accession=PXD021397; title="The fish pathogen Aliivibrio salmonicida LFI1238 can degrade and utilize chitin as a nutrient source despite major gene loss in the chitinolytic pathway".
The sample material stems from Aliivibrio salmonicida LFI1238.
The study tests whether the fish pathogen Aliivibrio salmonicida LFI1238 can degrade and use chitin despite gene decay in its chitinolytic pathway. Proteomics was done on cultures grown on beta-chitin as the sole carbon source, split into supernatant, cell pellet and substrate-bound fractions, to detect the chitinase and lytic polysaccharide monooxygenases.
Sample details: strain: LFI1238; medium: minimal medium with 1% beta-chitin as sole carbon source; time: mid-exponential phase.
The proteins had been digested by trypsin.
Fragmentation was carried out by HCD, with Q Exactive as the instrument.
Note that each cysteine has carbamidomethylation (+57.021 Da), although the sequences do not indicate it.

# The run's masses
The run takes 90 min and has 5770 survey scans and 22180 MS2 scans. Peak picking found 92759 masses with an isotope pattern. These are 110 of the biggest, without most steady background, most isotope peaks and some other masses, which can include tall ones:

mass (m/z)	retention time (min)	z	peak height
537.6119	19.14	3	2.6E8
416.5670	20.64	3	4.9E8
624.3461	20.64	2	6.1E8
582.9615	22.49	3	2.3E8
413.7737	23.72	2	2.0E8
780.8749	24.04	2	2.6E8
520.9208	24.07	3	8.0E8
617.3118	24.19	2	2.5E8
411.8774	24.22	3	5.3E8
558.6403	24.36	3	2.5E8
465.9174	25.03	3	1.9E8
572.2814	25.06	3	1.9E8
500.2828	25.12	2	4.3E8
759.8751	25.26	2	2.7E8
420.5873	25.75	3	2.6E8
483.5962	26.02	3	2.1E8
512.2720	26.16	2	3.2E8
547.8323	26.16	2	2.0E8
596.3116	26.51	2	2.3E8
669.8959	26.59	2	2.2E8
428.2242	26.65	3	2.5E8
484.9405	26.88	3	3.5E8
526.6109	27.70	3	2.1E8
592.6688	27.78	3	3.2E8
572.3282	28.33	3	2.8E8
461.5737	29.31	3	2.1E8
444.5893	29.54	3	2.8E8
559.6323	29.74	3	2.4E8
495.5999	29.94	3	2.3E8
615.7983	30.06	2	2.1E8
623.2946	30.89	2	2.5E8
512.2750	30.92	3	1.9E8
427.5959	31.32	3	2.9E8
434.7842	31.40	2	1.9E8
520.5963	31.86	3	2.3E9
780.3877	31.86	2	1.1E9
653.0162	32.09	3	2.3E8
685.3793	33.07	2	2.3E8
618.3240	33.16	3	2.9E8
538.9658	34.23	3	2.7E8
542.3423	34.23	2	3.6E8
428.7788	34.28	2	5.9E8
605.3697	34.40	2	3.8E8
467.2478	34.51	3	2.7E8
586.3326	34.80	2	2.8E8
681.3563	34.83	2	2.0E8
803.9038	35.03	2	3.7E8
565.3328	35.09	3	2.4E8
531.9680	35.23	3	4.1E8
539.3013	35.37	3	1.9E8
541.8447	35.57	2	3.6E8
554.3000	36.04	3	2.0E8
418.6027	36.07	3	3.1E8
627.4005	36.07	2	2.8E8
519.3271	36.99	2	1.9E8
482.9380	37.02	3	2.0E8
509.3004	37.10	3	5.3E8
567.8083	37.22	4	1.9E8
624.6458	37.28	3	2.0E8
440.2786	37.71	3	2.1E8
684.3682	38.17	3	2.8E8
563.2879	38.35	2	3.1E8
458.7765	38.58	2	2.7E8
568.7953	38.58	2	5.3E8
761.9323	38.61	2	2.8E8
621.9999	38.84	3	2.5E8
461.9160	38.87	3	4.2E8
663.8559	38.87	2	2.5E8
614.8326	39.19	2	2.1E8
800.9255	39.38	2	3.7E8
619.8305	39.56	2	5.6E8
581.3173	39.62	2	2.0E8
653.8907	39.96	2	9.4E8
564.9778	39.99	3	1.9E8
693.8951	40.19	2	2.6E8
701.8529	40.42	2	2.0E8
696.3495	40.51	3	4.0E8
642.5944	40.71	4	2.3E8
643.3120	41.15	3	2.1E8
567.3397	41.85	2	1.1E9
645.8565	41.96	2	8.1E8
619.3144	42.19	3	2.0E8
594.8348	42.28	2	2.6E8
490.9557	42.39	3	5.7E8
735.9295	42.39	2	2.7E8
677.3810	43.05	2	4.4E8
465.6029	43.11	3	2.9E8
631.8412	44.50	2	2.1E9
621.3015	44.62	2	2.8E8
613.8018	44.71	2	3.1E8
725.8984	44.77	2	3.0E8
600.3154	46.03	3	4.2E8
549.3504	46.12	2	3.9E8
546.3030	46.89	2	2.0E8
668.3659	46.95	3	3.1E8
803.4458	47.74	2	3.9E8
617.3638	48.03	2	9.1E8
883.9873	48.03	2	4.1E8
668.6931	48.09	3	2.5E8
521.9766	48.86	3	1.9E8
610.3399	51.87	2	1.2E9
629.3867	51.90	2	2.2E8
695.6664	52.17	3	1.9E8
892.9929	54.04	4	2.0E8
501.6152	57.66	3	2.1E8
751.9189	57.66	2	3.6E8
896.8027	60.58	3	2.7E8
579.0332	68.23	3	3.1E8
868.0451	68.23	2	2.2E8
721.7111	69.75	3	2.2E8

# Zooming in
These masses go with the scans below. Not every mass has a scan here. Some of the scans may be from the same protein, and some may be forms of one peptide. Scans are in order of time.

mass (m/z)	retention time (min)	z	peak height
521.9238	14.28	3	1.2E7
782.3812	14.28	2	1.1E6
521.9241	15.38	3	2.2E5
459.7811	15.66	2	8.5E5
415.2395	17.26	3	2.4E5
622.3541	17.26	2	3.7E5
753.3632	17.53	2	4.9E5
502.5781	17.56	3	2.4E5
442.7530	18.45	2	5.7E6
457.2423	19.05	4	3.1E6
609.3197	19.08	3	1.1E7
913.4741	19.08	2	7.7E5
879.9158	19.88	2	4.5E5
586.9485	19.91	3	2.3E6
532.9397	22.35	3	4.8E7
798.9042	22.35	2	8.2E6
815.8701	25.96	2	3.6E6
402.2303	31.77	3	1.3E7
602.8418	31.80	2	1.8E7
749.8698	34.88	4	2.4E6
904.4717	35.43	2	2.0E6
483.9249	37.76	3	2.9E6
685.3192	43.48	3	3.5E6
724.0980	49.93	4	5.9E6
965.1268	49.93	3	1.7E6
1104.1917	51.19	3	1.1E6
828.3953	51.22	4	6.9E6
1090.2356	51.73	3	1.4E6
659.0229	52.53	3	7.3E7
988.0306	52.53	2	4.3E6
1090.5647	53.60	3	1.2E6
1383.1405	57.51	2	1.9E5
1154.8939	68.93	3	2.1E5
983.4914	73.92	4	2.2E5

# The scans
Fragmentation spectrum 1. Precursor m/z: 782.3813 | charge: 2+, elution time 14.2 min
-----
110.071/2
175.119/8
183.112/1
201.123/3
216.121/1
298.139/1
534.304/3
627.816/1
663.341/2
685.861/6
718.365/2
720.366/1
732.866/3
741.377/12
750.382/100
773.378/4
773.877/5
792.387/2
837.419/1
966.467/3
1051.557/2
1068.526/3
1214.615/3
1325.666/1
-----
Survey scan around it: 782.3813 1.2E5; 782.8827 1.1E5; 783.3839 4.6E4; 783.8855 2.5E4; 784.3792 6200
Putative peptide: EVSVHREEIYM(ox)R, fairly high
Protein: Translational regulator CsrA (csrA, B6ENI1)
Fragment assignments: y_1+ (175.119); b_7+ (837.419); b_8+ (966.467); y_4-CH4SO+ (534.304); y_5-CH4SO+ (663.341); y_6-CH4SO+ (792.387); b_3-H2O+ (298.139); a_2+ (201.123); precursor-CH4SO++ (750.382); precursor-H2O++ (773.378); precursor-NH3++ (773.877); H immonium (110.071)

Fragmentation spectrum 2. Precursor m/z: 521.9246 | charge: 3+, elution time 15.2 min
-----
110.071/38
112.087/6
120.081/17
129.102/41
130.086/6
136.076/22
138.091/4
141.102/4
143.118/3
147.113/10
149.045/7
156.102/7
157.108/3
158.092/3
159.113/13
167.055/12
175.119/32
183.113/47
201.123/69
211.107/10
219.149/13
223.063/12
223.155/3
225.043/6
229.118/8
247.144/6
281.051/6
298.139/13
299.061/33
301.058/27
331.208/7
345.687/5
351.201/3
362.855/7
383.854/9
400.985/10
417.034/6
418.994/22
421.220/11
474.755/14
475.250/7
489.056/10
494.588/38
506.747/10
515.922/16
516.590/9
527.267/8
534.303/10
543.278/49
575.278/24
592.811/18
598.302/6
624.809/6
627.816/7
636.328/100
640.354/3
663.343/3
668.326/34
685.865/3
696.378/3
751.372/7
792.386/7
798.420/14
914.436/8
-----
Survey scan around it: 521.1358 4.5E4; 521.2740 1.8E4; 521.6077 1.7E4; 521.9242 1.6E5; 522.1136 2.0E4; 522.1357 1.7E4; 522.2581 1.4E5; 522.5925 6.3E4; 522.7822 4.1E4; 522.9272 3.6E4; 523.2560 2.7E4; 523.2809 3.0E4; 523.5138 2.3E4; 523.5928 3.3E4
Putative peptide: EVSVHREEIYM(ox)R, high
Protein: Translational regulator CsrA (csrA, B6ENI1)
Fragment assignments: y_1+ (175.119); y_4+ (598.302); y_7++ (506.747); y_8++ (575.278); y_9++ (624.809); y_10++ (668.326); b_2+ (229.118); y_1-H2O+ (157.108); y_1-NH3+ (158.092); y_3-CH4SO+ (421.220); y_4-CH4SO+ (534.303); y_5-CH4SO+ (663.343); y_6-CH4SO+ (792.386); y_8-CH4SO++ (543.278); y_9-CH4SO++ (592.811); y_10-CH4SO++ (636.328); b_2-H2O+ (211.107); b_3-H2O+ (298.139); b_6-H2O++ (345.687); a_2+ (201.123); precursor-H2O+++ (515.922); H immonium (110.071); R-NH3 immonium (112.087); Y immonium (136.076)

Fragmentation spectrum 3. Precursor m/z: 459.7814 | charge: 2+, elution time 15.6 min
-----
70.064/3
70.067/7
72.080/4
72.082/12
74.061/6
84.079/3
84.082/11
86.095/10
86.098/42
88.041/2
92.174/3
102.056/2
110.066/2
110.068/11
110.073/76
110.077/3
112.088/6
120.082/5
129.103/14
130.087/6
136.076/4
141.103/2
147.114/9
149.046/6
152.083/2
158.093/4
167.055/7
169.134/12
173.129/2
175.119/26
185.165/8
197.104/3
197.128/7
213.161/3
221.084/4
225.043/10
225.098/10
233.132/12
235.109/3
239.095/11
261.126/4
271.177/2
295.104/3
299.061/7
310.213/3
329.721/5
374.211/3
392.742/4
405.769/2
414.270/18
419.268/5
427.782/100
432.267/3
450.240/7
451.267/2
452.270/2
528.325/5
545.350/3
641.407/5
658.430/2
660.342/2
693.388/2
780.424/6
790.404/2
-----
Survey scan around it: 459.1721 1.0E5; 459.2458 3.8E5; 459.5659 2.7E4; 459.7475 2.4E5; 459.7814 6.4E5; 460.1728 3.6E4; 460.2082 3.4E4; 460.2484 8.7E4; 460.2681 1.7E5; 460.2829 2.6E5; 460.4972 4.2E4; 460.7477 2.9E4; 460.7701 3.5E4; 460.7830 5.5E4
Putative peptide: M(ox)LILTRR, low or M(ox)LIRNKK, low
More than one sequence is compatible with the scan.
Protein: Translational regulator CsrA (csrA, B6ENI1), if the peptide is right
Fragment assignments (best match): y_1+ (175.119); y_3+ (432.267); y_4+ (545.350); y_5+ (658.430); y_5++ (329.721); b_2+ (261.126); b_3+ (374.211); y_1-NH3+ (158.093); y_4-NH3+ (528.325); y_5-NH3+ (641.407); b_2-CH4SO+ (197.128); b_3-CH4SO+ (310.213); a_2+ (233.132); precursor-CH4SO++ (427.782); precursor-NH3++ (451.267); L/I immonium (86.098); R-NH3 immonium (112.088)

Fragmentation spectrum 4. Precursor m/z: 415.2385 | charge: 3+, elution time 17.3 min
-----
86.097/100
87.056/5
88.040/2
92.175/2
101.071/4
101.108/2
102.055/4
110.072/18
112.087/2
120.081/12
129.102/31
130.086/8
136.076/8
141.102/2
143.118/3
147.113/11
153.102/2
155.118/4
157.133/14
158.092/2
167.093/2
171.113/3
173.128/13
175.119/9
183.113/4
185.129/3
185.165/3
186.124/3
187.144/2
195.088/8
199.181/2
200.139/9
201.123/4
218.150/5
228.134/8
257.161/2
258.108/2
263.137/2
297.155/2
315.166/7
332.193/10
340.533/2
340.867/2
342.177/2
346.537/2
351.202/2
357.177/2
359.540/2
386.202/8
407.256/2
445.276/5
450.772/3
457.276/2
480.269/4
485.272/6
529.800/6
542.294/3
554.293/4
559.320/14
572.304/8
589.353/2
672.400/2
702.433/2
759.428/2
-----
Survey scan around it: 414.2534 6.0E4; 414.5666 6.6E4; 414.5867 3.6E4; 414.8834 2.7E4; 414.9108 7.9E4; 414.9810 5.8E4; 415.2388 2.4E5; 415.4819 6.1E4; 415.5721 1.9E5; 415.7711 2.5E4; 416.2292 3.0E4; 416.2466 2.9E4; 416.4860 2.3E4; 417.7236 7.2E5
Putative peptide: KGEAVSININAK, high
Protein: Flagellin (flaA, B6EJF7)
Fragment assignments: y_1+ (147.113); y_2+ (218.150); y_3+ (332.193); y_4+ (445.276); y_5+ (559.320); y_6+ (672.400); y_7+ (759.428); y_10++ (529.800); b_2+ (186.124); b_3+ (315.166); b_4+ (386.202); b_5+ (485.272); b_6+ (572.304); y_1-H2O+ (129.102); y_1-NH3+ (130.086); y_2-H2O+ (200.139); y_2-NH3+ (201.123); y_5-NH3+ (542.294); b_3-H2O+ (297.155); b_6-H2O+ (554.293); a_1+ (101.108); a_5+ (457.276); AV-CO internal (143.118); AV internal (171.113); IN internal (228.134); GEA internal (258.108); NIN internal (342.177); GEAV internal (357.177); L/I immonium (86.097); N immonium (87.056); E immonium (102.055)

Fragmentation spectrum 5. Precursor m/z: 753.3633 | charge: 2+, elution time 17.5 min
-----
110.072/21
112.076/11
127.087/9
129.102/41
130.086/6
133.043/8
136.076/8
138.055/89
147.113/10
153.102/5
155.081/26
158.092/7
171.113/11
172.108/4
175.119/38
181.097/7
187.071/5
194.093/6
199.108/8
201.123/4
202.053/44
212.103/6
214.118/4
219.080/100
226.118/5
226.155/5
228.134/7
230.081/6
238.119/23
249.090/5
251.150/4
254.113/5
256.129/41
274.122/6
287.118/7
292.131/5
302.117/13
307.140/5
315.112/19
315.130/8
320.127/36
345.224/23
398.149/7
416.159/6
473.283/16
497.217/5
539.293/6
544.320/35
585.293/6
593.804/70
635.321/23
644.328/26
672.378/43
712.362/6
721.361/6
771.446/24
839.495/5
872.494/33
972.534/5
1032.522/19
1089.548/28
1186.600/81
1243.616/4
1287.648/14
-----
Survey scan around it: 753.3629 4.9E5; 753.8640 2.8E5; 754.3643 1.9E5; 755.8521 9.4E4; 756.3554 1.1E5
Putative peptide: AM(ox)TPGCTVQAQGLR, high
Protein: thioredoxin-dependent peroxiredoxin (bcp, B6EJT4)
Fragment assignments: y_1+ (175.119); y_3+ (345.224); y_4+ (473.283); y_5+ (544.320); y_6+ (672.378); y_7+ (771.446); y_8+ (872.494); y_9+ (1032.522); y_10+ (1089.548); y_11+ (1186.600); y_11++ (593.804); y_12+ (1287.648); y_12++ (644.328); b_2+ (219.080); b_3+ (320.127); y_1-NH3+ (158.092); y_11-NH3++ (585.293); y_12-H2O++ (635.321); b_2-CH4SO+ (155.081); b_3-CH4SO+ (256.129); b_3-H2O+ (302.117); a_3+ (292.131); precursor-CH4SO++ (721.361); GL internal (171.113); TP-H2O internal (181.097); TP internal (199.108); TV internal (201.123); VQ internal (228.134); M(ox)T internal (249.090); PGC internal (315.112); TPGC internal (416.159); C(cam) immonium (133.043)

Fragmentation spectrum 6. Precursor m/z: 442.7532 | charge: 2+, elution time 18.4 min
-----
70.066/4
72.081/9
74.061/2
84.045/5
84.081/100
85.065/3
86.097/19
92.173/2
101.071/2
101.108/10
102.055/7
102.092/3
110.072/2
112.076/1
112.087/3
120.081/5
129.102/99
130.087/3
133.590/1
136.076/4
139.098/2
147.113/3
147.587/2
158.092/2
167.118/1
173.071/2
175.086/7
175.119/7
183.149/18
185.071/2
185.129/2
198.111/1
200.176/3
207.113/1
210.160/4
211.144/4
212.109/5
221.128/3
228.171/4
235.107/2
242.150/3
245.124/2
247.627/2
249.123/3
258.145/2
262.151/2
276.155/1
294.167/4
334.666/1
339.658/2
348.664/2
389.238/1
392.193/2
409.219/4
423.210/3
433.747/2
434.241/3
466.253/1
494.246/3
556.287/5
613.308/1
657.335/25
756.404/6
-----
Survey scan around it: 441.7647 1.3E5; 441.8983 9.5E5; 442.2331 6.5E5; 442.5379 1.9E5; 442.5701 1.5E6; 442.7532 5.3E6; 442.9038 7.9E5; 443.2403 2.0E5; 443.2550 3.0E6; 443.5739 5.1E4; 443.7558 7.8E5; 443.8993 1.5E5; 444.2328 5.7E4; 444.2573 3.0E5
Putative peptide: KVTFFSR, high
Protein: Histidine biosynthesis bifunctional protein HisIE (hisI, B6EJ94)
Fragment assignments: y_1+ (175.119); y_2+ (262.151); y_3+ (409.219); y_4+ (556.287); y_5+ (657.335); y_6+ (756.404); b_2+ (228.171); y_1-NH3+ (158.092); y_2-NH3+ (245.124); y_3-NH3+ (392.193); b_2-H2O+ (210.160); b_2-NH3+ (211.144); a_1+ (101.108); a_2+ (200.176); precursor-H2O++ (433.747); precursor-NH3++ (434.241); V immonium (72.081); T immonium (74.061); K-NH3 immonium (84.081); R-NH3 immonium (112.087); F immonium (120.081)

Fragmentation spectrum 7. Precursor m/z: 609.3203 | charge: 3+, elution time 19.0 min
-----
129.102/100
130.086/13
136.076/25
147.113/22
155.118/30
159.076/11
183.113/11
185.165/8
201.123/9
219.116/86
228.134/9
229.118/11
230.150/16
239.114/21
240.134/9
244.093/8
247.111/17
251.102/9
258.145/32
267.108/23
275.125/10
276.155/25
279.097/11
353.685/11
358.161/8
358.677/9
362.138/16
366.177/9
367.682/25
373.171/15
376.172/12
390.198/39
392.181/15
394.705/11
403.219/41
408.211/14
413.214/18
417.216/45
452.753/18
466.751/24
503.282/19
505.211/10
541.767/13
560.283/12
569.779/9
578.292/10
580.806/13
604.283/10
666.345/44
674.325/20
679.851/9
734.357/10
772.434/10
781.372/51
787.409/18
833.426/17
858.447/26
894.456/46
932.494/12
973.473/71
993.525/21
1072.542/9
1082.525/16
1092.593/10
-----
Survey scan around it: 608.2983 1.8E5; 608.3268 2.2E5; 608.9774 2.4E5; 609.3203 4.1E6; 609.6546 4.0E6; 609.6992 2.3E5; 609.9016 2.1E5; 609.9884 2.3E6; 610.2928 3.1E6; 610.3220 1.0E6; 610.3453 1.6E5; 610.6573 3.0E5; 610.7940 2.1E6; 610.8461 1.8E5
Putative peptide: TKTHHEVVLDYLNEK, high
Protein: thioredoxin-dependent peroxiredoxin (bcp, B6EJT4)
Fragment assignments: y_1+ (147.113); y_2+ (276.155); y_3+ (390.198); y_4+ (503.282); y_5+ (666.345); y_6+ (781.372); y_7+ (894.456); y_8+ (993.525); y_9+ (1092.593); y_11++ (679.851); b_2+ (230.150); b_6+ (734.357); b_6++ (367.682); b_7+ (833.426); b_7++ (417.216); b_8+ (932.494); b_8++ (466.751); b_10++ (580.806); y_1-H2O+ (129.102); y_1-NH3+ (130.086); y_2-H2O+ (258.145); y_3-NH3+ (373.171); b_6-H2O++ (358.677); b_7-H2O++ (408.211); EV-CO internal (201.123); LN internal (228.134); EV internal (229.118); TH internal (239.114); NE internal (244.093); DY-CO internal (251.102); HE internal (267.108); HH internal (275.125); DY internal (279.097); THH-H2O internal (358.161); HEV internal (366.177); THH internal (376.172); LDY internal (392.181); THHE internal (505.211); Y immonium (136.076)
Further peaks fit a co-eluting peptide: M(ox)VDALNFHEK (2+, m/z 610.29): b_2+ (247.111); b_3+ (362.138); y_3+ (413.214); y_4+ (560.283); y_5+ (674.325); y_6+ (787.409); y_7+ (858.447); y_8+ (973.473); y_9+ (1072.542)

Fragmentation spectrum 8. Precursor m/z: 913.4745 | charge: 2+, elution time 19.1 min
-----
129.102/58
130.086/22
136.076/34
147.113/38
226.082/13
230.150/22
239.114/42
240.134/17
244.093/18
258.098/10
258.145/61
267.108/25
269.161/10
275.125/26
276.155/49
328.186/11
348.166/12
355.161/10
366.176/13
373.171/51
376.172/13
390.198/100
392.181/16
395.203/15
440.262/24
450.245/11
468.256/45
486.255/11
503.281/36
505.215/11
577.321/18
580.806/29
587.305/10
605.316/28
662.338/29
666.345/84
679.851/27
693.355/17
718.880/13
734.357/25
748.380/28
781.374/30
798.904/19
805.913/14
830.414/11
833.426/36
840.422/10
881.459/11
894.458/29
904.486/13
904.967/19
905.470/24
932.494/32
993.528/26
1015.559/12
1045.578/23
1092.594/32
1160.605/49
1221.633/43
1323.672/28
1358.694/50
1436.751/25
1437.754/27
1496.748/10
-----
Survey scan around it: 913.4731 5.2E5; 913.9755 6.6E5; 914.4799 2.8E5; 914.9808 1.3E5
The same neutral mass as scan 7, at another charge and at about the same time. The peaks in common include scan 7's y_3+, y_4+, y_5+, y_6+, y_7+, y_8+, y_9+ and y_11++.
Putative peptide: TKTHHEVVLDYLNEK, high
Protein: thioredoxin-dependent peroxiredoxin (bcp, B6EJT4)
Fragment assignments: y_1+ (147.113); y_2+ (276.155); y_3+ (390.198); y_4+ (503.281); y_5+ (666.345); y_6+ (781.374); y_7+ (894.458); y_8+ (993.528); y_9+ (1092.594); y_10+ (1221.633); y_11+ (1358.694); y_11++ (679.851); y_12++ (748.380); y_13++ (798.904); b_2+ (230.150); b_4+ (468.256); b_5+ (605.316); b_6+ (734.357); b_7+ (833.426); b_8+ (932.494); b_9+ (1045.578); b_10+ (1160.605); b_10++ (580.806); b_11+ (1323.672); b_11++ (662.338); b_12+ (1436.751); b_12++ (718.880); b_14++ (840.422); y_1-H2O+ (129.102); y_1-NH3+ (130.086); y_2-H2O+ (258.145); y_3-NH3+ (373.171); y_4-NH3+ (486.255); b_4-H2O+ (450.245); b_5-H2O+ (587.305); a_4+ (440.262); a_5+ (577.321); precursor-NH3++ (904.967); NE-H2O internal (226.082); TH internal (239.114); NE internal (244.093); HE internal (267.108); HH internal (275.125); EVV internal (328.186); HEV-H2O internal (348.166); HEV internal (366.176); THH internal (376.172); LDY internal (392.181); THHE internal (505.215); Y immonium (136.076); precursor-NH3++ isotope (905.470); b_12+ isotope (1437.754)

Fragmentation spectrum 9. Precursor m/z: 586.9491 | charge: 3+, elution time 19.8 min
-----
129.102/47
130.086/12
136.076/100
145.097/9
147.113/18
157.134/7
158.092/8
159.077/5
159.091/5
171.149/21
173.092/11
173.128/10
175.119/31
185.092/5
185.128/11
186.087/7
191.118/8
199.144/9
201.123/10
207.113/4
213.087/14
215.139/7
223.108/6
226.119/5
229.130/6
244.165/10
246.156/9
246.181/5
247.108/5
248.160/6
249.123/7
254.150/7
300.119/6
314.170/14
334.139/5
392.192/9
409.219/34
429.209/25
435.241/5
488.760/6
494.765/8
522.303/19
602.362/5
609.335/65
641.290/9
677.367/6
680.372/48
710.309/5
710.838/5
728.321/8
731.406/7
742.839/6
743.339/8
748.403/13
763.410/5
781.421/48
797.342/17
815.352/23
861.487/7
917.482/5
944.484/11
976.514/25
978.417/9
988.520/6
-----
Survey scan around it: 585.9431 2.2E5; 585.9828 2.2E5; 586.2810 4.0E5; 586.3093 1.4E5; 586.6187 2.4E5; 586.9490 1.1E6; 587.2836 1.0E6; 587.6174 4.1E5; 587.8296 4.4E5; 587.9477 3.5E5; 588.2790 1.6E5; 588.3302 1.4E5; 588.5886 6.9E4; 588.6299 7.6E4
Putative peptide: KNADPDSSYTASLYAR, high
Protein: Histidine biosynthesis bifunctional protein HisIE (hisI, B6EJ94)
Fragment assignments: y_1+ (175.119); y_2+ (246.156); y_3+ (409.219); y_4+ (522.303); y_5+ (609.335); y_6+ (680.372); y_7+ (781.421); y_8+ (944.484); b_4+ (429.209); b_6+ (641.290); b_7+ (728.321); b_8+ (815.352); b_9+ (978.417); y_1-NH3+ (158.092); y_2-NH3+ (229.130); y_3-NH3+ (392.192); y_7-H2O+ (763.410); b_2-NH3+ (226.119); b_7-H2O+ (710.309); b_8-H2O+ (797.342); TA-CO internal (145.097); AS internal (159.077); TA internal (173.092); SL-CO internal (173.128); DP-CO internal (185.092); NA internal (186.087); SL internal (201.123); DP internal (213.087); PDS internal (300.119); Y immonium (136.076)

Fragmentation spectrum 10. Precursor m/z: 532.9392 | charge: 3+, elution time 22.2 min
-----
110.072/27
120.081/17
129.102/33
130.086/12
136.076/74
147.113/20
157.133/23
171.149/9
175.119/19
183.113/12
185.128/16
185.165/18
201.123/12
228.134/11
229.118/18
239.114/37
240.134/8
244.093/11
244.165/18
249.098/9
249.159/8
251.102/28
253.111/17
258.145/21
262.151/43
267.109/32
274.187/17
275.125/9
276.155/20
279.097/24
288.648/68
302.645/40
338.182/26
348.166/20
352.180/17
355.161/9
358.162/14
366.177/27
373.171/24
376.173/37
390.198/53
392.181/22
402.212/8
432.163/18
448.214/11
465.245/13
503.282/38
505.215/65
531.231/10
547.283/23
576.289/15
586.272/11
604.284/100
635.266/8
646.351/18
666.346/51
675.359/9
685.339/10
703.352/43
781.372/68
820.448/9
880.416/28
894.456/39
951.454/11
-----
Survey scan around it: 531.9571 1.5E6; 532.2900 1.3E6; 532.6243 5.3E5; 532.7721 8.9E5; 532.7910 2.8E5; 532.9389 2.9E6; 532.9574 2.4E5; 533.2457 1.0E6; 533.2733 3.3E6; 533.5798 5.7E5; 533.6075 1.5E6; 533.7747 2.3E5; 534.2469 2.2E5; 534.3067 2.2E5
Compared with scan 8, this peptide measures about 229.14 Da lighter. The peaks in common include scan 8's y_1+, y_2+, y_3+, y_4+, y_5+, y_6+ and y_7+. Moved by the same mass: that scan's b_4+ to 239.114 (b_2+ here), b_5+ to 376.173 (b_3+ here), b_6+ to 505.215 (b_4+ here), b_7+ to 604.284 (b_5+ here), b_8+ to 703.352 (b_6+ here).
Putative peptide: THHEVVLDYLNEK, high
Protein: thioredoxin-dependent peroxiredoxin (bcp, B6EJT4)
Fragment assignments: y_1+ (147.113); y_2+ (276.155); y_3+ (390.198); y_4+ (503.282); y_5+ (666.346); y_6+ (781.372); y_7+ (894.456); b_2+ (239.114); b_3+ (376.173); b_4+ (505.215); b_4++ (253.111); b_5+ (604.284); b_5++ (302.645); b_6+ (703.352); b_6++ (352.180); y_1-H2O+ (129.102); y_1-NH3+ (130.086); y_2-H2O+ (258.145); y_3-NH3+ (373.171); b_3-H2O+ (358.162); b_5-H2O+ (586.272); b_6-H2O+ (685.339); a_5+ (576.289); a_6+ (675.359); EV-CO internal (201.123); LN internal (228.134); EV internal (229.118); NE internal (244.093); HE-H2O internal (249.098); DY-CO internal (251.102); HE internal (267.109); HH internal (275.125); DY internal (279.097); HEV-H2O internal (348.166); HEV internal (366.177); LDY internal (392.181); HEVV internal (465.245); H immonium (110.072); Y immonium (136.076)

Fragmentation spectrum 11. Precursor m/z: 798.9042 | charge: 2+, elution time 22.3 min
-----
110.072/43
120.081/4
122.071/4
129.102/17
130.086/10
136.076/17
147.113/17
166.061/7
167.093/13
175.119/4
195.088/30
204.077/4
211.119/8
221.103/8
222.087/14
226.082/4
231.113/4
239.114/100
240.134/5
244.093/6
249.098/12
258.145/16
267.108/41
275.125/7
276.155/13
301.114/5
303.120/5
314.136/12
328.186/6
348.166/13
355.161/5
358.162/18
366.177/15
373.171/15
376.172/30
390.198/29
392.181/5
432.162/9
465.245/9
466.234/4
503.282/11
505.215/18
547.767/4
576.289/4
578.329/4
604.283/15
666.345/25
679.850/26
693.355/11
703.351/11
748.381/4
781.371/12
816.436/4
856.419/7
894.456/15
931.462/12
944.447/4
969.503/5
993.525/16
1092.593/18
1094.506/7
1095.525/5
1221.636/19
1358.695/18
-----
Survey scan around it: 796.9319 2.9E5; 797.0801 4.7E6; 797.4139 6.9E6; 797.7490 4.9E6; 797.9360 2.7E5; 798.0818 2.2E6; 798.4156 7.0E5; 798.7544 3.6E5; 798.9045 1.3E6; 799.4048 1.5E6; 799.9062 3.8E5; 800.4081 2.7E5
Same neutral mass as scan 10, in a different charge state and at about the same time. The peaks in common include that scan's b_6+, y_1+, y_2+, y_3+, y_4+, y_5+, y_6+ and y_7+.
Putative peptide: THHEVVLDYLNEK, high
Protein: thioredoxin-dependent peroxiredoxin (bcp, B6EJT4)
Fragment assignments: y_1+ (147.113); y_2+ (276.155); y_3+ (390.198); y_4+ (503.282); y_5+ (666.345); y_6+ (781.371); y_7+ (894.456); y_8+ (993.525); y_9+ (1092.593); y_10+ (1221.636); y_11+ (1358.695); y_11++ (679.850); y_12++ (748.381); b_2+ (239.114); b_3+ (376.172); b_4+ (505.215); b_5+ (604.283); b_6+ (703.351); b_7+ (816.436); b_8+ (931.462); b_8++ (466.234); b_9++ (547.767); y_1-H2O+ (129.102); y_1-NH3+ (130.086); y_2-H2O+ (258.145); y_3-NH3+ (373.171); b_2-H2O+ (221.103); b_3-H2O+ (358.162); a_2+ (211.119); a_5+ (576.289); NE-H2O internal (226.082); NE internal (244.093); HE-H2O internal (249.098); HE internal (267.108); HH internal (275.125); EVV internal (328.186); HEV-H2O internal (348.166); HEV internal (366.177); LDY internal (392.181); HEVV internal (465.245); H immonium (110.072); Y immonium (136.076)

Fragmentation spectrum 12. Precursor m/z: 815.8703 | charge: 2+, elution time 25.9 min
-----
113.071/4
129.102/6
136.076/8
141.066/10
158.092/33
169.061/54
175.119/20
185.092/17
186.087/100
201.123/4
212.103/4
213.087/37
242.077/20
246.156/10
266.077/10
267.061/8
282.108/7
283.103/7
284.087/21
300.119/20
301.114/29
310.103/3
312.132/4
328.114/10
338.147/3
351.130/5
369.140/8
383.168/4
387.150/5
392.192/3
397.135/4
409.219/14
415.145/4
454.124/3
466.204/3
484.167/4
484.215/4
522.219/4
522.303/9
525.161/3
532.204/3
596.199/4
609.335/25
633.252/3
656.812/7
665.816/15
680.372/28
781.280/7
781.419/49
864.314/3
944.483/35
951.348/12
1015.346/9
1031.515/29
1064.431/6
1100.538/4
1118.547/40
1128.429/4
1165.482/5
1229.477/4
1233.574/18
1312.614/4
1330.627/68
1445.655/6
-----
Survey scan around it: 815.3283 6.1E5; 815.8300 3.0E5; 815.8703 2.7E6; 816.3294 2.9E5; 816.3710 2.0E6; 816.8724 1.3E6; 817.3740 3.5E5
Against scan 9, this peptide measures about 128.10 Da lighter. The peaks in common include that scan's y_1+, y_2+, y_3+, y_4+, y_5+, y_6+, y_7+ and y_8+. Shifted by that mass: that scan's b_4+ to 301.114 (b_3+ here).
Putative peptide: NADPDSSYTASLYAR, high
Protein: Histidine biosynthesis bifunctional protein HisIE (hisI, B6EJ94)
Fragment assignments: y_1+ (175.119); y_2+ (246.156); y_3+ (409.219); y_4+ (522.303); y_5+ (609.335); y_6+ (680.372); y_7+ (781.419); y_8+ (944.483); y_9+ (1031.515); y_10+ (1118.547); y_11+ (1233.574); y_12+ (1330.627); y_12++ (665.816); y_13+ (1445.655); b_2+ (186.087); b_3+ (301.114); y_3-NH3+ (392.192); y_10-H2O+ (1100.538); y_12-H2O+ (1312.614); y_12-H2O++ (656.812); b_2-NH3+ (169.061); b_3-H2O+ (283.103); b_3-NH3+ (284.087); a_2+ (158.092); DP-CO internal (185.092); SL internal (201.123); DP internal (213.087); PDS-H2O internal (282.108); PDS internal (300.119); DPD internal (328.114); PDSS internal (387.150); DPDS internal (415.145); Y immonium (136.076)

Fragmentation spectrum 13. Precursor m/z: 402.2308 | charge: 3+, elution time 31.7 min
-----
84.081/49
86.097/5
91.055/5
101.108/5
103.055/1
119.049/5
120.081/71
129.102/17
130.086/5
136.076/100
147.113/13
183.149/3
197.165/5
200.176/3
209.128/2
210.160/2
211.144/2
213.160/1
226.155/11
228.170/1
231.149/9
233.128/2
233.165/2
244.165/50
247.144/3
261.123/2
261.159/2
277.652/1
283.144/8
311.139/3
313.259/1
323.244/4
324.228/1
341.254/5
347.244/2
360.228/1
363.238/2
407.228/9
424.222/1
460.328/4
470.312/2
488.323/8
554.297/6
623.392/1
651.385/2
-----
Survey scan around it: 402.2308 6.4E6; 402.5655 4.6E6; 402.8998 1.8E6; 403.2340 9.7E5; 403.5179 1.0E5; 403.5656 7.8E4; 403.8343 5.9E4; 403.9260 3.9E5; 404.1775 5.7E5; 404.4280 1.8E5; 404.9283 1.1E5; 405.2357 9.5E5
Putative peptide: KVLFYFYPK, high
Protein: thioredoxin-dependent peroxiredoxin (bcp, B6EJT4)
Fragment assignments: y_1+ (147.113); y_2+ (244.165); y_3+ (407.228); y_4+ (554.297); y_4++ (277.652); b_2+ (228.170); b_3+ (341.254); b_4+ (488.323); b_5+ (651.385); y_1-H2O+ (129.102); y_1-NH3+ (130.086); y_2-H2O+ (226.155); b_2-H2O+ (210.160); b_2-NH3+ (211.144); b_3-H2O+ (323.244); b_3-NH3+ (324.228); b_4-H2O+ (470.312); a_1+ (101.108); a_2+ (200.176); a_3+ (313.259); a_4+ (460.328); a_5+ (623.392); VL internal (213.160); YP-CO internal (233.128); LF-CO internal (233.165); YP internal (261.123); LF internal (261.159); FY-CO internal (283.144); FY internal (311.139); VLF internal (360.228); LFY internal (424.222); K-NH3 immonium (84.081); L/I immonium (86.097); F immonium (120.081); Y immonium (136.076)

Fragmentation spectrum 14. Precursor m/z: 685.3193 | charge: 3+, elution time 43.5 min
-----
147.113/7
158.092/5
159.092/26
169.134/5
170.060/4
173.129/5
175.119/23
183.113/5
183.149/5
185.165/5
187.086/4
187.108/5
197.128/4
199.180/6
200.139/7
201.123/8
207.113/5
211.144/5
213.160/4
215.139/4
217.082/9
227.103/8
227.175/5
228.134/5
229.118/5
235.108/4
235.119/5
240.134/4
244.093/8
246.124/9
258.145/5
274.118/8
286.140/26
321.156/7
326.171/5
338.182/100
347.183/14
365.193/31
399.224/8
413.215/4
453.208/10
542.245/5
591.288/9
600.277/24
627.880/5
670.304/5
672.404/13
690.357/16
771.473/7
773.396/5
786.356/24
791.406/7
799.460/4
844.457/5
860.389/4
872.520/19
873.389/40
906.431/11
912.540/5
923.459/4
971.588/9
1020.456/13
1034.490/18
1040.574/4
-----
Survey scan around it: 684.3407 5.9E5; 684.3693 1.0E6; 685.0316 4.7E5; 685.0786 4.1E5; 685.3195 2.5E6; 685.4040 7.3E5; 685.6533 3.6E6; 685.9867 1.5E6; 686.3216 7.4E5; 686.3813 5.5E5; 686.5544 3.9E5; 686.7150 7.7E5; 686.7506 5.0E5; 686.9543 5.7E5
Putative peptide: NLHPEVTDQFSWFDYR, high
Protein: Exodeoxyribonuclease III (xthA, B6EH65)
Fragment assignments: y_1+ (175.119); y_2+ (338.182); y_3+ (453.208); y_4+ (600.277); y_5+ (786.356); y_6+ (873.389); y_7+ (1020.456); b_2+ (228.134); b_3+ (365.193); b_5+ (591.288); b_6+ (690.357); b_7+ (791.406); b_8+ (906.431); b_9+ (1034.490); y_1-NH3+ (158.092); y_2-NH3+ (321.156); b_3-H2O+ (347.183); b_7-H2O+ (773.396); a_2+ (200.139); VT-CO internal (173.129); VT-H2O internal (183.113); VT internal (201.123); FS-CO internal (207.113); TD internal (217.082); PE internal (227.103); EV internal (229.118); FS internal (235.108); HP internal (235.119); DQ internal (244.093); SW-CO internal (246.124); SW internal (274.118); PEV internal (326.171); PEVTD internal (542.245); PEVTDQ internal (670.304); W immonium (159.092)

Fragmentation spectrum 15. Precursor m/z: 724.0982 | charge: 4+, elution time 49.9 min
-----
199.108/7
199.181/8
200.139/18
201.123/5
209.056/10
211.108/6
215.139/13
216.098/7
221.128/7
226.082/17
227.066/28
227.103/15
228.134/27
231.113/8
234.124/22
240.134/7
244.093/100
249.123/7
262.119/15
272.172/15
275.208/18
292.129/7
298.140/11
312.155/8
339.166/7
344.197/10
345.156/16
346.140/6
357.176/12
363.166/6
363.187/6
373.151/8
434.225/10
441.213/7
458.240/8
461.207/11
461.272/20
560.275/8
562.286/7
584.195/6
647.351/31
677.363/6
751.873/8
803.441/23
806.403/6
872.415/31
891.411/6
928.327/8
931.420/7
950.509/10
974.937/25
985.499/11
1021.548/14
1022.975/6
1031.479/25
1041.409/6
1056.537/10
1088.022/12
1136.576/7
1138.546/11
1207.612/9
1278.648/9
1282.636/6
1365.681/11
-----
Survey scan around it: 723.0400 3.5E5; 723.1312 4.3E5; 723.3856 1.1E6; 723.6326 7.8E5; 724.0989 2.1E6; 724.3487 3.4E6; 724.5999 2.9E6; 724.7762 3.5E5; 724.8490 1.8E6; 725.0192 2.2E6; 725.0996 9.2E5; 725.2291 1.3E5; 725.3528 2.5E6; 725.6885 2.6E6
Putative peptide: DQLNFTLLSDEDHSAADAFGVWGEKK, high
Protein: thioredoxin-dependent peroxiredoxin (bcp, B6EJT4)
Fragment assignments: y_2+ (275.208); y_4+ (461.272); y_5+ (647.351); y_7+ (803.441); y_8+ (950.509); y_9+ (1021.548); y_10+ (1136.576); y_11+ (1207.612); y_12+ (1278.648); y_13+ (1365.681); y_14++ (751.873); y_17++ (931.420); y_18++ (974.937); y_19++ (1031.479); y_20++ (1088.022); y_21++ (1138.546); b_2+ (244.093); b_3+ (357.176); y_10-NH3++ (560.275); y_19-NH3++ (1022.975); b_2-H2O+ (226.082); b_2-NH3+ (227.066); b_3-H2O+ (339.166); a_2+ (216.098); LN-CO internal (200.139); LS internal (201.123); TL internal (215.139); FT-CO internal (221.128); LN internal (228.134); FT-H2O internal (231.113); NF-CO internal (234.124); FT internal (249.123); NF internal (262.119); NFT-H2O internal (345.156); NFT internal (363.166); WGE internal (373.151)

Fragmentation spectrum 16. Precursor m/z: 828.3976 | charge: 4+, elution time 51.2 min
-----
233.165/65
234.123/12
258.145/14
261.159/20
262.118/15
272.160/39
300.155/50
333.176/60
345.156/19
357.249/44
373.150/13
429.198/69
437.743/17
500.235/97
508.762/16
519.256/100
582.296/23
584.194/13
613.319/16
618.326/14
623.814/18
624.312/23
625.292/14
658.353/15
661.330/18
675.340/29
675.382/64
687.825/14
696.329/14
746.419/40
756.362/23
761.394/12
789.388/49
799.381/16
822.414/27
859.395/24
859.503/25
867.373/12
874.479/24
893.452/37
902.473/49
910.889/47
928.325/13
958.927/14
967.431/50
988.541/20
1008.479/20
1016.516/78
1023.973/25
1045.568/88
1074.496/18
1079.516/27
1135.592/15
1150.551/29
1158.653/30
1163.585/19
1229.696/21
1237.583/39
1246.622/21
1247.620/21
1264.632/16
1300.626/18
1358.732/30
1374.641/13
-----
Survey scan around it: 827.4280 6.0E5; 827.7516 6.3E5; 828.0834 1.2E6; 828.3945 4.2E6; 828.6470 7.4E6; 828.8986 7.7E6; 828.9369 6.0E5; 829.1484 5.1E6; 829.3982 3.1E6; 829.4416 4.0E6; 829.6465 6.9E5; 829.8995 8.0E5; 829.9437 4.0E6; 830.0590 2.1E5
Putative peptide: FIERDQLNFTLLSDEDHSAADAFGVWGEK, high
Protein: thioredoxin-dependent peroxiredoxin (bcp, B6EJT4)
Fragment assignments: y_3+ (333.176); y_4+ (519.256); y_5+ (618.326); y_6+ (675.340); y_7+ (822.414); y_8+ (893.452); y_9+ (1008.479); y_10+ (1079.516); y_11+ (1150.551); y_12+ (1237.583); y_13+ (1374.641); y_13++ (687.825); y_16++ (867.373); y_17++ (910.889); y_18++ (967.431); y_19++ (1023.973); y_20++ (1074.496); b_2+ (261.159); b_5+ (661.330); b_6+ (789.388); b_7+ (902.473); b_8+ (1016.516); b_8++ (508.762); b_9+ (1163.585); b_9++ (582.296); b_10+ (1264.632); y_2-H2O+ (258.145); b_10-H2O+ (1246.622); b_10-H2O++ (623.814); b_10-NH3++ (624.312); a_2+ (233.165); a_6+ (761.394); a_7+ (874.479); a_9+ (1135.592); NF-CO internal (234.123); NF internal (262.118); WGE internal (373.150); b_10-H2O+ isotope (1247.620)

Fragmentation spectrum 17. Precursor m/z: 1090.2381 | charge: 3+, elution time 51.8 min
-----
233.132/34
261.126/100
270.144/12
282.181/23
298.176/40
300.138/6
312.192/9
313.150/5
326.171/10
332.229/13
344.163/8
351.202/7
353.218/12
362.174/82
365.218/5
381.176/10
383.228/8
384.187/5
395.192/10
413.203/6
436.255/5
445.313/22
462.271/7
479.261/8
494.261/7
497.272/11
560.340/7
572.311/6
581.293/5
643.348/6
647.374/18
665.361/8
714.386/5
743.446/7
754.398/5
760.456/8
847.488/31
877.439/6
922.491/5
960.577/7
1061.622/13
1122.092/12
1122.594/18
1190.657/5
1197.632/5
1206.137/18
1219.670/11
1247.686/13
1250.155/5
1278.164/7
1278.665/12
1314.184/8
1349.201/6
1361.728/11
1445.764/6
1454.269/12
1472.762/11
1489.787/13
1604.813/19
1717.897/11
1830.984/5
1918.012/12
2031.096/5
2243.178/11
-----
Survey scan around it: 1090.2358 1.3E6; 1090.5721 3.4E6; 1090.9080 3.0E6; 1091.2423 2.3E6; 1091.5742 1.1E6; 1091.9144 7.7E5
Putative peptide: M(ox)ITPLAAGSPAPDISLLDQNGETISLSDLKGK, high
Protein: thioredoxin-dependent peroxiredoxin (bcp, B6EJT4)
Fragment assignments: y_3+ (332.229); y_4+ (445.313); y_5+ (560.340); y_6+ (647.374); y_7+ (760.456); y_8+ (847.488); y_9+ (960.577); y_10+ (1061.622); y_11+ (1190.657); y_12+ (1247.686); y_13+ (1361.728); y_14+ (1489.787); y_15+ (1604.813); y_16+ (1717.897); y_17+ (1830.984); y_18+ (1918.012); y_19+ (2031.096); y_21+ (2243.178); y_21++ (1122.092); y_23++ (1206.137); y_25++ (1278.164); y_27++ (1349.201); y_29++ (1454.269); b_2+ (261.126); b_3+ (362.174); b_5+ (572.311); b_6+ (643.348); b_7+ (714.386); y_14-NH3+ (1472.762); y_23-NH3++ (1197.632); y_29-NH3++ (1445.764); b_3-CH4SO+ (298.176); b_3-H2O+ (344.163); a_2+ (233.132); PLA internal (282.181); ITP internal (312.192); AGSP internal (313.150); PDI internal (326.171); PLAA internal (353.218); PAPD internal (381.176); TPLA internal (383.228); PDIS internal (413.203); PAPDI internal (494.261); PLAAGS internal (497.272); PAPDIS internal (581.293); y_21++ isotope (1122.594); y_25++ isotope (1278.665)

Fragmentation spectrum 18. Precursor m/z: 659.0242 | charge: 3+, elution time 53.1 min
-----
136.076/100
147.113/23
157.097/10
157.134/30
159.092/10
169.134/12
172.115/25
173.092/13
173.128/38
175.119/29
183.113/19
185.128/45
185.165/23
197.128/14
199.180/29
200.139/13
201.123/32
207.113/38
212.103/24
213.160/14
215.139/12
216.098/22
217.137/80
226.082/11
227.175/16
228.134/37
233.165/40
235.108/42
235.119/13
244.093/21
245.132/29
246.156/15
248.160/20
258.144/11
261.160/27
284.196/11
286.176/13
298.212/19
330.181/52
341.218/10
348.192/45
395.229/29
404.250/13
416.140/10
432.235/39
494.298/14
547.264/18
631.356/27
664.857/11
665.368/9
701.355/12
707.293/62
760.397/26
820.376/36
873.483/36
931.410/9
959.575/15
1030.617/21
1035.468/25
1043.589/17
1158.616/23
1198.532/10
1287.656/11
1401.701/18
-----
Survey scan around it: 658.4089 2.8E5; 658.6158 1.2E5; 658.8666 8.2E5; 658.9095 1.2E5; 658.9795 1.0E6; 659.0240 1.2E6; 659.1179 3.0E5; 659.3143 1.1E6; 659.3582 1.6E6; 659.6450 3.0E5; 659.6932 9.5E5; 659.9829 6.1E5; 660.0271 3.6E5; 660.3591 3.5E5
Putative peptide: ISFLINEDGIIEHVFTK, high
Protein: thioredoxin-dependent peroxiredoxin (bcp, B6EJT4)
Fragment assignments: y_1+ (147.113); y_2+ (248.160); y_3+ (395.229); y_4+ (494.298); y_5+ (631.356); y_6+ (760.397); y_7+ (873.483); y_9+ (1043.589); y_10+ (1158.616); y_11+ (1287.656); y_12+ (1401.701); y_12++ (701.355); b_2+ (201.123); b_3+ (348.192); b_2-H2O+ (183.113); b_3-H2O+ (330.181); a_2+ (173.128); GII internal (284.196); LIN internal (341.218); NEDG internal (416.140)

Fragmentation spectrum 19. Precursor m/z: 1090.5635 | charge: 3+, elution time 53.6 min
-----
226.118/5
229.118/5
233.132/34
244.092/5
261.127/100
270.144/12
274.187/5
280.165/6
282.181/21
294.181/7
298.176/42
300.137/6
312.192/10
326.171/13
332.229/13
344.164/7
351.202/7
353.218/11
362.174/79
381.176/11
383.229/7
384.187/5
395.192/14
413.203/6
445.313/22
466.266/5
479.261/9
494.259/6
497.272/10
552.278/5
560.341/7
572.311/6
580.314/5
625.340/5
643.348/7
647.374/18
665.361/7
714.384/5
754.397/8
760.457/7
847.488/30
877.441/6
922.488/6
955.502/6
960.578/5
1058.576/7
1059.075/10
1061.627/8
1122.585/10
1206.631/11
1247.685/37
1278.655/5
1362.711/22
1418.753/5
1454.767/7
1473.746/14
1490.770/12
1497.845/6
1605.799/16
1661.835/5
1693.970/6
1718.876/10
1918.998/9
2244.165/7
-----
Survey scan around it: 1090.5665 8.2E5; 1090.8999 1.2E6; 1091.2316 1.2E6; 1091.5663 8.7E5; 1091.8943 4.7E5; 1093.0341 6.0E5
Compared with scan 17, the neutral mass is about 0.98 Da heavier. The peaks in common include that scan's y_4+, y_5+, y_6+, y_7+, y_8+, y_9+, y_10+ and y_12+. Moved by the same mass: scan 17's y_13+ to 1362.711, y_14+ to 1490.770, y_15+ to 1605.799, y_16+ to 1718.876, y_18+ to 1918.998.
Putative peptide: M(ox)ITPLAAGSPAPDISLLDQN(deam)GETISLSDLKGK, high
Protein: thioredoxin-dependent peroxiredoxin (bcp, B6EJT4)
Fragment assignments: y_3+ (332.229); y_4+ (445.313); y_5+ (560.341); y_6+ (647.374); y_7+ (760.457); y_8+ (847.488); y_9+ (960.578); y_10+ (1061.627); y_12+ (1247.685); y_13+ (1362.711); y_14+ (1490.770); y_15+ (1605.799); y_16+ (1718.876); y_18+ (1918.998); y_21+ (2244.165); y_21++ (1122.585); y_23++ (1206.631); y_25++ (1278.655); y_29++ (1454.767); b_2+ (261.127); b_3+ (362.174); b_5+ (572.311); b_6+ (643.348); b_7+ (714.384); y_14-NH3+ (1473.746); b_3-CH4SO+ (298.176); b_3-H2O+ (344.164); b_6-H2O+ (625.340); a_2+ (233.132); DI internal (229.118); DQ internal (244.092); PLA internal (282.181); ITP-H2O internal (294.181); ITP internal (312.192); PDI internal (326.171); PLAA internal (353.218); PAPD internal (381.176); TPLA internal (383.229); PDIS internal (413.203); PAPDI internal (494.259); PLAAGS internal (497.272)

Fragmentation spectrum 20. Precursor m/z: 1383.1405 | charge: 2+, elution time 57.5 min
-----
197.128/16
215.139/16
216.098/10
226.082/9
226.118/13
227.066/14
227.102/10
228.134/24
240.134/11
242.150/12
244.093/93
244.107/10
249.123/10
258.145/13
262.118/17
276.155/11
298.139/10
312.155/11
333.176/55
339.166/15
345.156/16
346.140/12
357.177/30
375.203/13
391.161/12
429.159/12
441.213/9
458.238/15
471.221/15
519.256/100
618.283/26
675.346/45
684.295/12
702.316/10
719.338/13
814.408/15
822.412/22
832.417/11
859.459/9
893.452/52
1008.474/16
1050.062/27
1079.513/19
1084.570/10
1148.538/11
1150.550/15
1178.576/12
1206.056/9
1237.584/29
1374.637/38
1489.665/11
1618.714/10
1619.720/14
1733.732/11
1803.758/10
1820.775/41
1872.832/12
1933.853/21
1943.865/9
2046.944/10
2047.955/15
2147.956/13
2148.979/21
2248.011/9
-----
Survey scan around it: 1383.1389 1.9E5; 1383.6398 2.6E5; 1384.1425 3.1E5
Compared with scan 15, this peptide measures about 128.10 Da lighter. Shared peaks include scan 15's b_2+ and b_3+. Moved by the same mass: that scan's y_4+ to 333.176 (y_3+ here), y_5+ to 519.256 (y_4+ here), y_7+ to 675.346 (y_6+ here), y_8+ to 822.412 (y_7+ here), y_9+ to 893.452 (y_8+ here).
Putative peptide: DQLNFTLLSDEDHSAADAFGVWGEK, high
Protein: thioredoxin-dependent peroxiredoxin (bcp, B6EJT4)
Fragment assignments: y_2+ (276.155); y_3+ (333.176); y_4+ (519.256); y_6+ (675.346); y_7+ (822.412); y_8+ (893.452); y_9+ (1008.474); y_10+ (1079.513); y_11+ (1150.550); y_12+ (1237.584); y_13+ (1374.637); y_14+ (1489.665); y_15+ (1618.714); y_16+ (1733.732); y_17+ (1820.775); y_18+ (1933.853); y_19+ (2046.944); b_2+ (244.093); b_3+ (357.177); b_4+ (471.221); b_5+ (618.283); b_6+ (719.338); b_7+ (832.417); b_17+ (1872.832); b_18+ (1943.865); b_20+ (2147.956); y_2-H2O+ (258.145); y_17-NH3+ (1803.758); b_2-H2O+ (226.082); b_2-NH3+ (227.066); b_3-H2O+ (339.166); b_6-NH3+ (702.316); b_7-H2O+ (814.408); a_2+ (216.098); TL-H2O internal (197.128); TL internal (215.139); LN internal (228.134); QL internal (242.150); WG internal (244.107); FT internal (249.123); NF internal (262.118); LNF internal (375.203); DAFG internal (391.161); y_15+ isotope (1619.720); y_19+ isotope (2047.955)

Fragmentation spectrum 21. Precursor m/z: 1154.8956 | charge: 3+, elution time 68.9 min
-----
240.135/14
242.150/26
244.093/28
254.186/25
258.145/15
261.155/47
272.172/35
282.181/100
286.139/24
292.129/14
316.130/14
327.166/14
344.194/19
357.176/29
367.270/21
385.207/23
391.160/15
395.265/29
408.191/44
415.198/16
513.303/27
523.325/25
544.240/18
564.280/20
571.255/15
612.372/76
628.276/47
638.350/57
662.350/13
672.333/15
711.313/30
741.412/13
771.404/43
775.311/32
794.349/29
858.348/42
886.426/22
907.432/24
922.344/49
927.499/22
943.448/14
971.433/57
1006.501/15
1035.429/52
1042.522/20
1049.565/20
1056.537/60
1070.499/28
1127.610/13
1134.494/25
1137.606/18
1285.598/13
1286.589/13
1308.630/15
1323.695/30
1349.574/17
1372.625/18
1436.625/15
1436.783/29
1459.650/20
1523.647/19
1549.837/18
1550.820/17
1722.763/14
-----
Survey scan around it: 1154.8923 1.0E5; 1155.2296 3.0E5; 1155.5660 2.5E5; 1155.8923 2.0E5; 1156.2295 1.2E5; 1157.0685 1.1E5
Putative peptide: IDWEKVDGLVPAIIQDFSSSQVLMM(diox)GYM(ox)NK, low or IDWEKVDGLVPAIIQDFSSSQVLM(diox)MGYM(ox)NK, very low
The site of the modification is ambiguous.
Protein: Histidine biosynthesis bifunctional protein HisIE (hisI, B6EJ94)
Fragment assignments (best match): y_2+ (261.155); y_3+ (408.191); y_4+ (571.255); y_5+ (628.276); y_7+ (922.344); y_8+ (1035.429); y_9+ (1134.494); y_11+ (1349.574); y_12+ (1436.625); y_13+ (1523.647); y_18++ (1070.499); b_3+ (415.198); b_4+ (544.240); b_5+ (672.333); b_6+ (771.404); b_7+ (886.426); b_8+ (943.448); b_9+ (1056.537); b_12+ (1323.695); b_12++ (662.350); b_13+ (1436.783); y_3-CH4SO+ (344.194); y_3-NH3+ (391.160); y_5-CH4SO+ (564.280); y_7-CH4SO+ (858.348); y_8-CH4SO+ (971.433); y_11-CH4SO+ (1285.598); y_12-CH4SO+ (1372.625); y_13-CH4SO+ (1459.650); b_10-H2O+ (1137.606); PAI internal (282.181); DGL internal (286.139); IQD internal (357.176); VDGL internal (385.207); PAII internal (395.265); PAIIQ internal (523.325); PAIIQD internal (638.350)

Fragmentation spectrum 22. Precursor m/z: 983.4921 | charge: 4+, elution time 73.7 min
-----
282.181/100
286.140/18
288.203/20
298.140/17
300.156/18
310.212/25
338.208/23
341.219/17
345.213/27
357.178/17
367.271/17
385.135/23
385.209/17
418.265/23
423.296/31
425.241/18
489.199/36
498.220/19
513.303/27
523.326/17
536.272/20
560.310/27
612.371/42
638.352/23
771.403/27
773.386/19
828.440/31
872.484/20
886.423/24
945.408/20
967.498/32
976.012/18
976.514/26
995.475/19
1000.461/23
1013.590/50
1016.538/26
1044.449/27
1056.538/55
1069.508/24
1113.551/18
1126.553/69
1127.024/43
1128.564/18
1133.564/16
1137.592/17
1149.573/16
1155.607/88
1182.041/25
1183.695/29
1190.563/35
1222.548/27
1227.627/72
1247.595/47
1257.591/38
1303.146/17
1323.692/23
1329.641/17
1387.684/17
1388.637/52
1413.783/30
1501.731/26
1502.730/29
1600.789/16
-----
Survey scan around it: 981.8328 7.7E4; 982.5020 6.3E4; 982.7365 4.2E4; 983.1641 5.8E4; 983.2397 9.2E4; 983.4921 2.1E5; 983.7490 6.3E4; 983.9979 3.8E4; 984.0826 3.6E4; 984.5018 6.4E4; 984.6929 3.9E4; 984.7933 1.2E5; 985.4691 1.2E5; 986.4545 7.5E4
Putative peptide: IDWEKVDGLVPAIIQDFSSSQVLMMGYMNKDALSK with an M+2 precursor, medium or IDWEKVDGLVPAIIQDFSSSQ(deam)VLMMGYMNKDALSK with an M+1 precursor, very low or IDWEKVDGLVPAIIQ(deam)DFSSSQVLMMGYMNKDALSK with an M+1 precursor, very low
Deamidation and a 13C precursor both add about 1 Da.
Protein: Histidine biosynthesis bifunctional protein HisIE (hisI, B6EJ94)
Fragment assignments (best match): y_4+ (418.265); y_9+++ (357.178); y_10+ (1126.553); y_11+ (1257.591); y_12+ (1388.637); y_13+ (1501.731); y_14+ (1600.789); y_18++ (995.475); y_21++ (1190.563); y_25++ (1387.684); b_6+ (771.403); b_7+ (886.423); b_9+ (1056.538); b_10+ (1155.607); b_12+ (1323.692); y_21-NH3++ (1182.041); b_10-H2O+ (1137.592); PAI internal (282.181); DGL internal (286.140); DAL internal (300.156); LVP internal (310.212); QVL internal (341.219); VDGL internal (385.209); PAIIQ internal (523.326); PAIIQD internal (638.352); y_13+ isotope (1502.730)

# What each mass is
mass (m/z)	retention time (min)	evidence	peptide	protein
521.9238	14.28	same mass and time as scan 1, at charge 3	EVSVHREEIYM(ox)R	csrA
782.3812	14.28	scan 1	EVSVHREEIYM(ox)R	csrA
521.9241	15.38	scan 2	EVSVHREEIYM(ox)R	csrA
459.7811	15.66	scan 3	M(ox)LILTRR (uncertain)	csrA, if the peptide is right
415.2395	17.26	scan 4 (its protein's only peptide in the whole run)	KGEAVSININAK	flaA (rests on one peptide)
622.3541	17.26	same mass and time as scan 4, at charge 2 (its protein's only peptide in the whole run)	KGEAVSININAK	flaA (rests on one peptide)
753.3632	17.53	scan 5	AM(ox)TPGCTVQAQGLR	bcp
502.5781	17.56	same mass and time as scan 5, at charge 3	AM(ox)TPGCTVQAQGLR	bcp
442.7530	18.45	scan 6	KVTFFSR	hisI
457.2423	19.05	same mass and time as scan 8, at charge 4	TKTHHEVVLDYLNEK	bcp
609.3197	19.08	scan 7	TKTHHEVVLDYLNEK	bcp
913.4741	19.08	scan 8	TKTHHEVVLDYLNEK	bcp
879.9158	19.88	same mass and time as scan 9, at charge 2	KNADPDSSYTASLYAR	hisI
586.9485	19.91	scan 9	KNADPDSSYTASLYAR	hisI
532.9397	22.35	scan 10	THHEVVLDYLNEK	bcp
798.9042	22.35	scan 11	THHEVVLDYLNEK	bcp
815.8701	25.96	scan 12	NADPDSSYTASLYAR	hisI
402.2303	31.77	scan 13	KVLFYFYPK	bcp
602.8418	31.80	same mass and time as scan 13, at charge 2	KVLFYFYPK	bcp
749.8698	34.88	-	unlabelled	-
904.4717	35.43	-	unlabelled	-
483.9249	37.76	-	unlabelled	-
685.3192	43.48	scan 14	NLHPEVTDQFSWFDYR	xthA
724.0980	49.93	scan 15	DQLNFTLLSDEDHSAADAFGVWGEKK	bcp
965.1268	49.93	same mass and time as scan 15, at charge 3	DQLNFTLLSDEDHSAADAFGVWGEKK	bcp
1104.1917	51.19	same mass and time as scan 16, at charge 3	FIERDQLNFTLLSDEDHSAADAFGVWGEK	bcp
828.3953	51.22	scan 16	FIERDQLNFTLLSDEDHSAADAFGVWGEK	bcp
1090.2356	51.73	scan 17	M(ox)ITPLAAGSPAPDISLLDQNGETISLSDLKGK	bcp
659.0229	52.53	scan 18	ISFLINEDGIIEHVFTK	bcp
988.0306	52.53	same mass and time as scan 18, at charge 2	ISFLINEDGIIEHVFTK	bcp
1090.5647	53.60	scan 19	M(ox)ITPLAAGSPAPDISLLDQN(deam)GETISLSDLKGK	bcp
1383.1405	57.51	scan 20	DQLNFTLLSDEDHSAADAFGVWGEK	bcp
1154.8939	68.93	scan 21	IDWEKVDGLVPAIIQDFSSSQVLMM(diox)GYM(ox)NK (site uncertain)	hisI
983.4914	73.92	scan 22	IDWEKVDGLVPAIIQDFSSSQVLMMGYMNKDALSK with an M+2 precursor (uncertain)	hisI

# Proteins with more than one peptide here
- Scans 5, 7, 8, 10, 11, 13, 15, 16, 17, 18, 19 and 20: 9 peptides of thioredoxin-dependent peroxiredoxin (bcp, B6EJT4). These scans cover residues 1-55, 82-111, 123-139 and 142-156 of its 156 residues.
- Scans 6, 9, 12, 21 and 22: 5 peptides of Histidine biosynthesis bifunctional protein HisIE (hisI, B6EJ94). These scans cover residues 10-44, 50-56 and 129-144 of its 206 residues.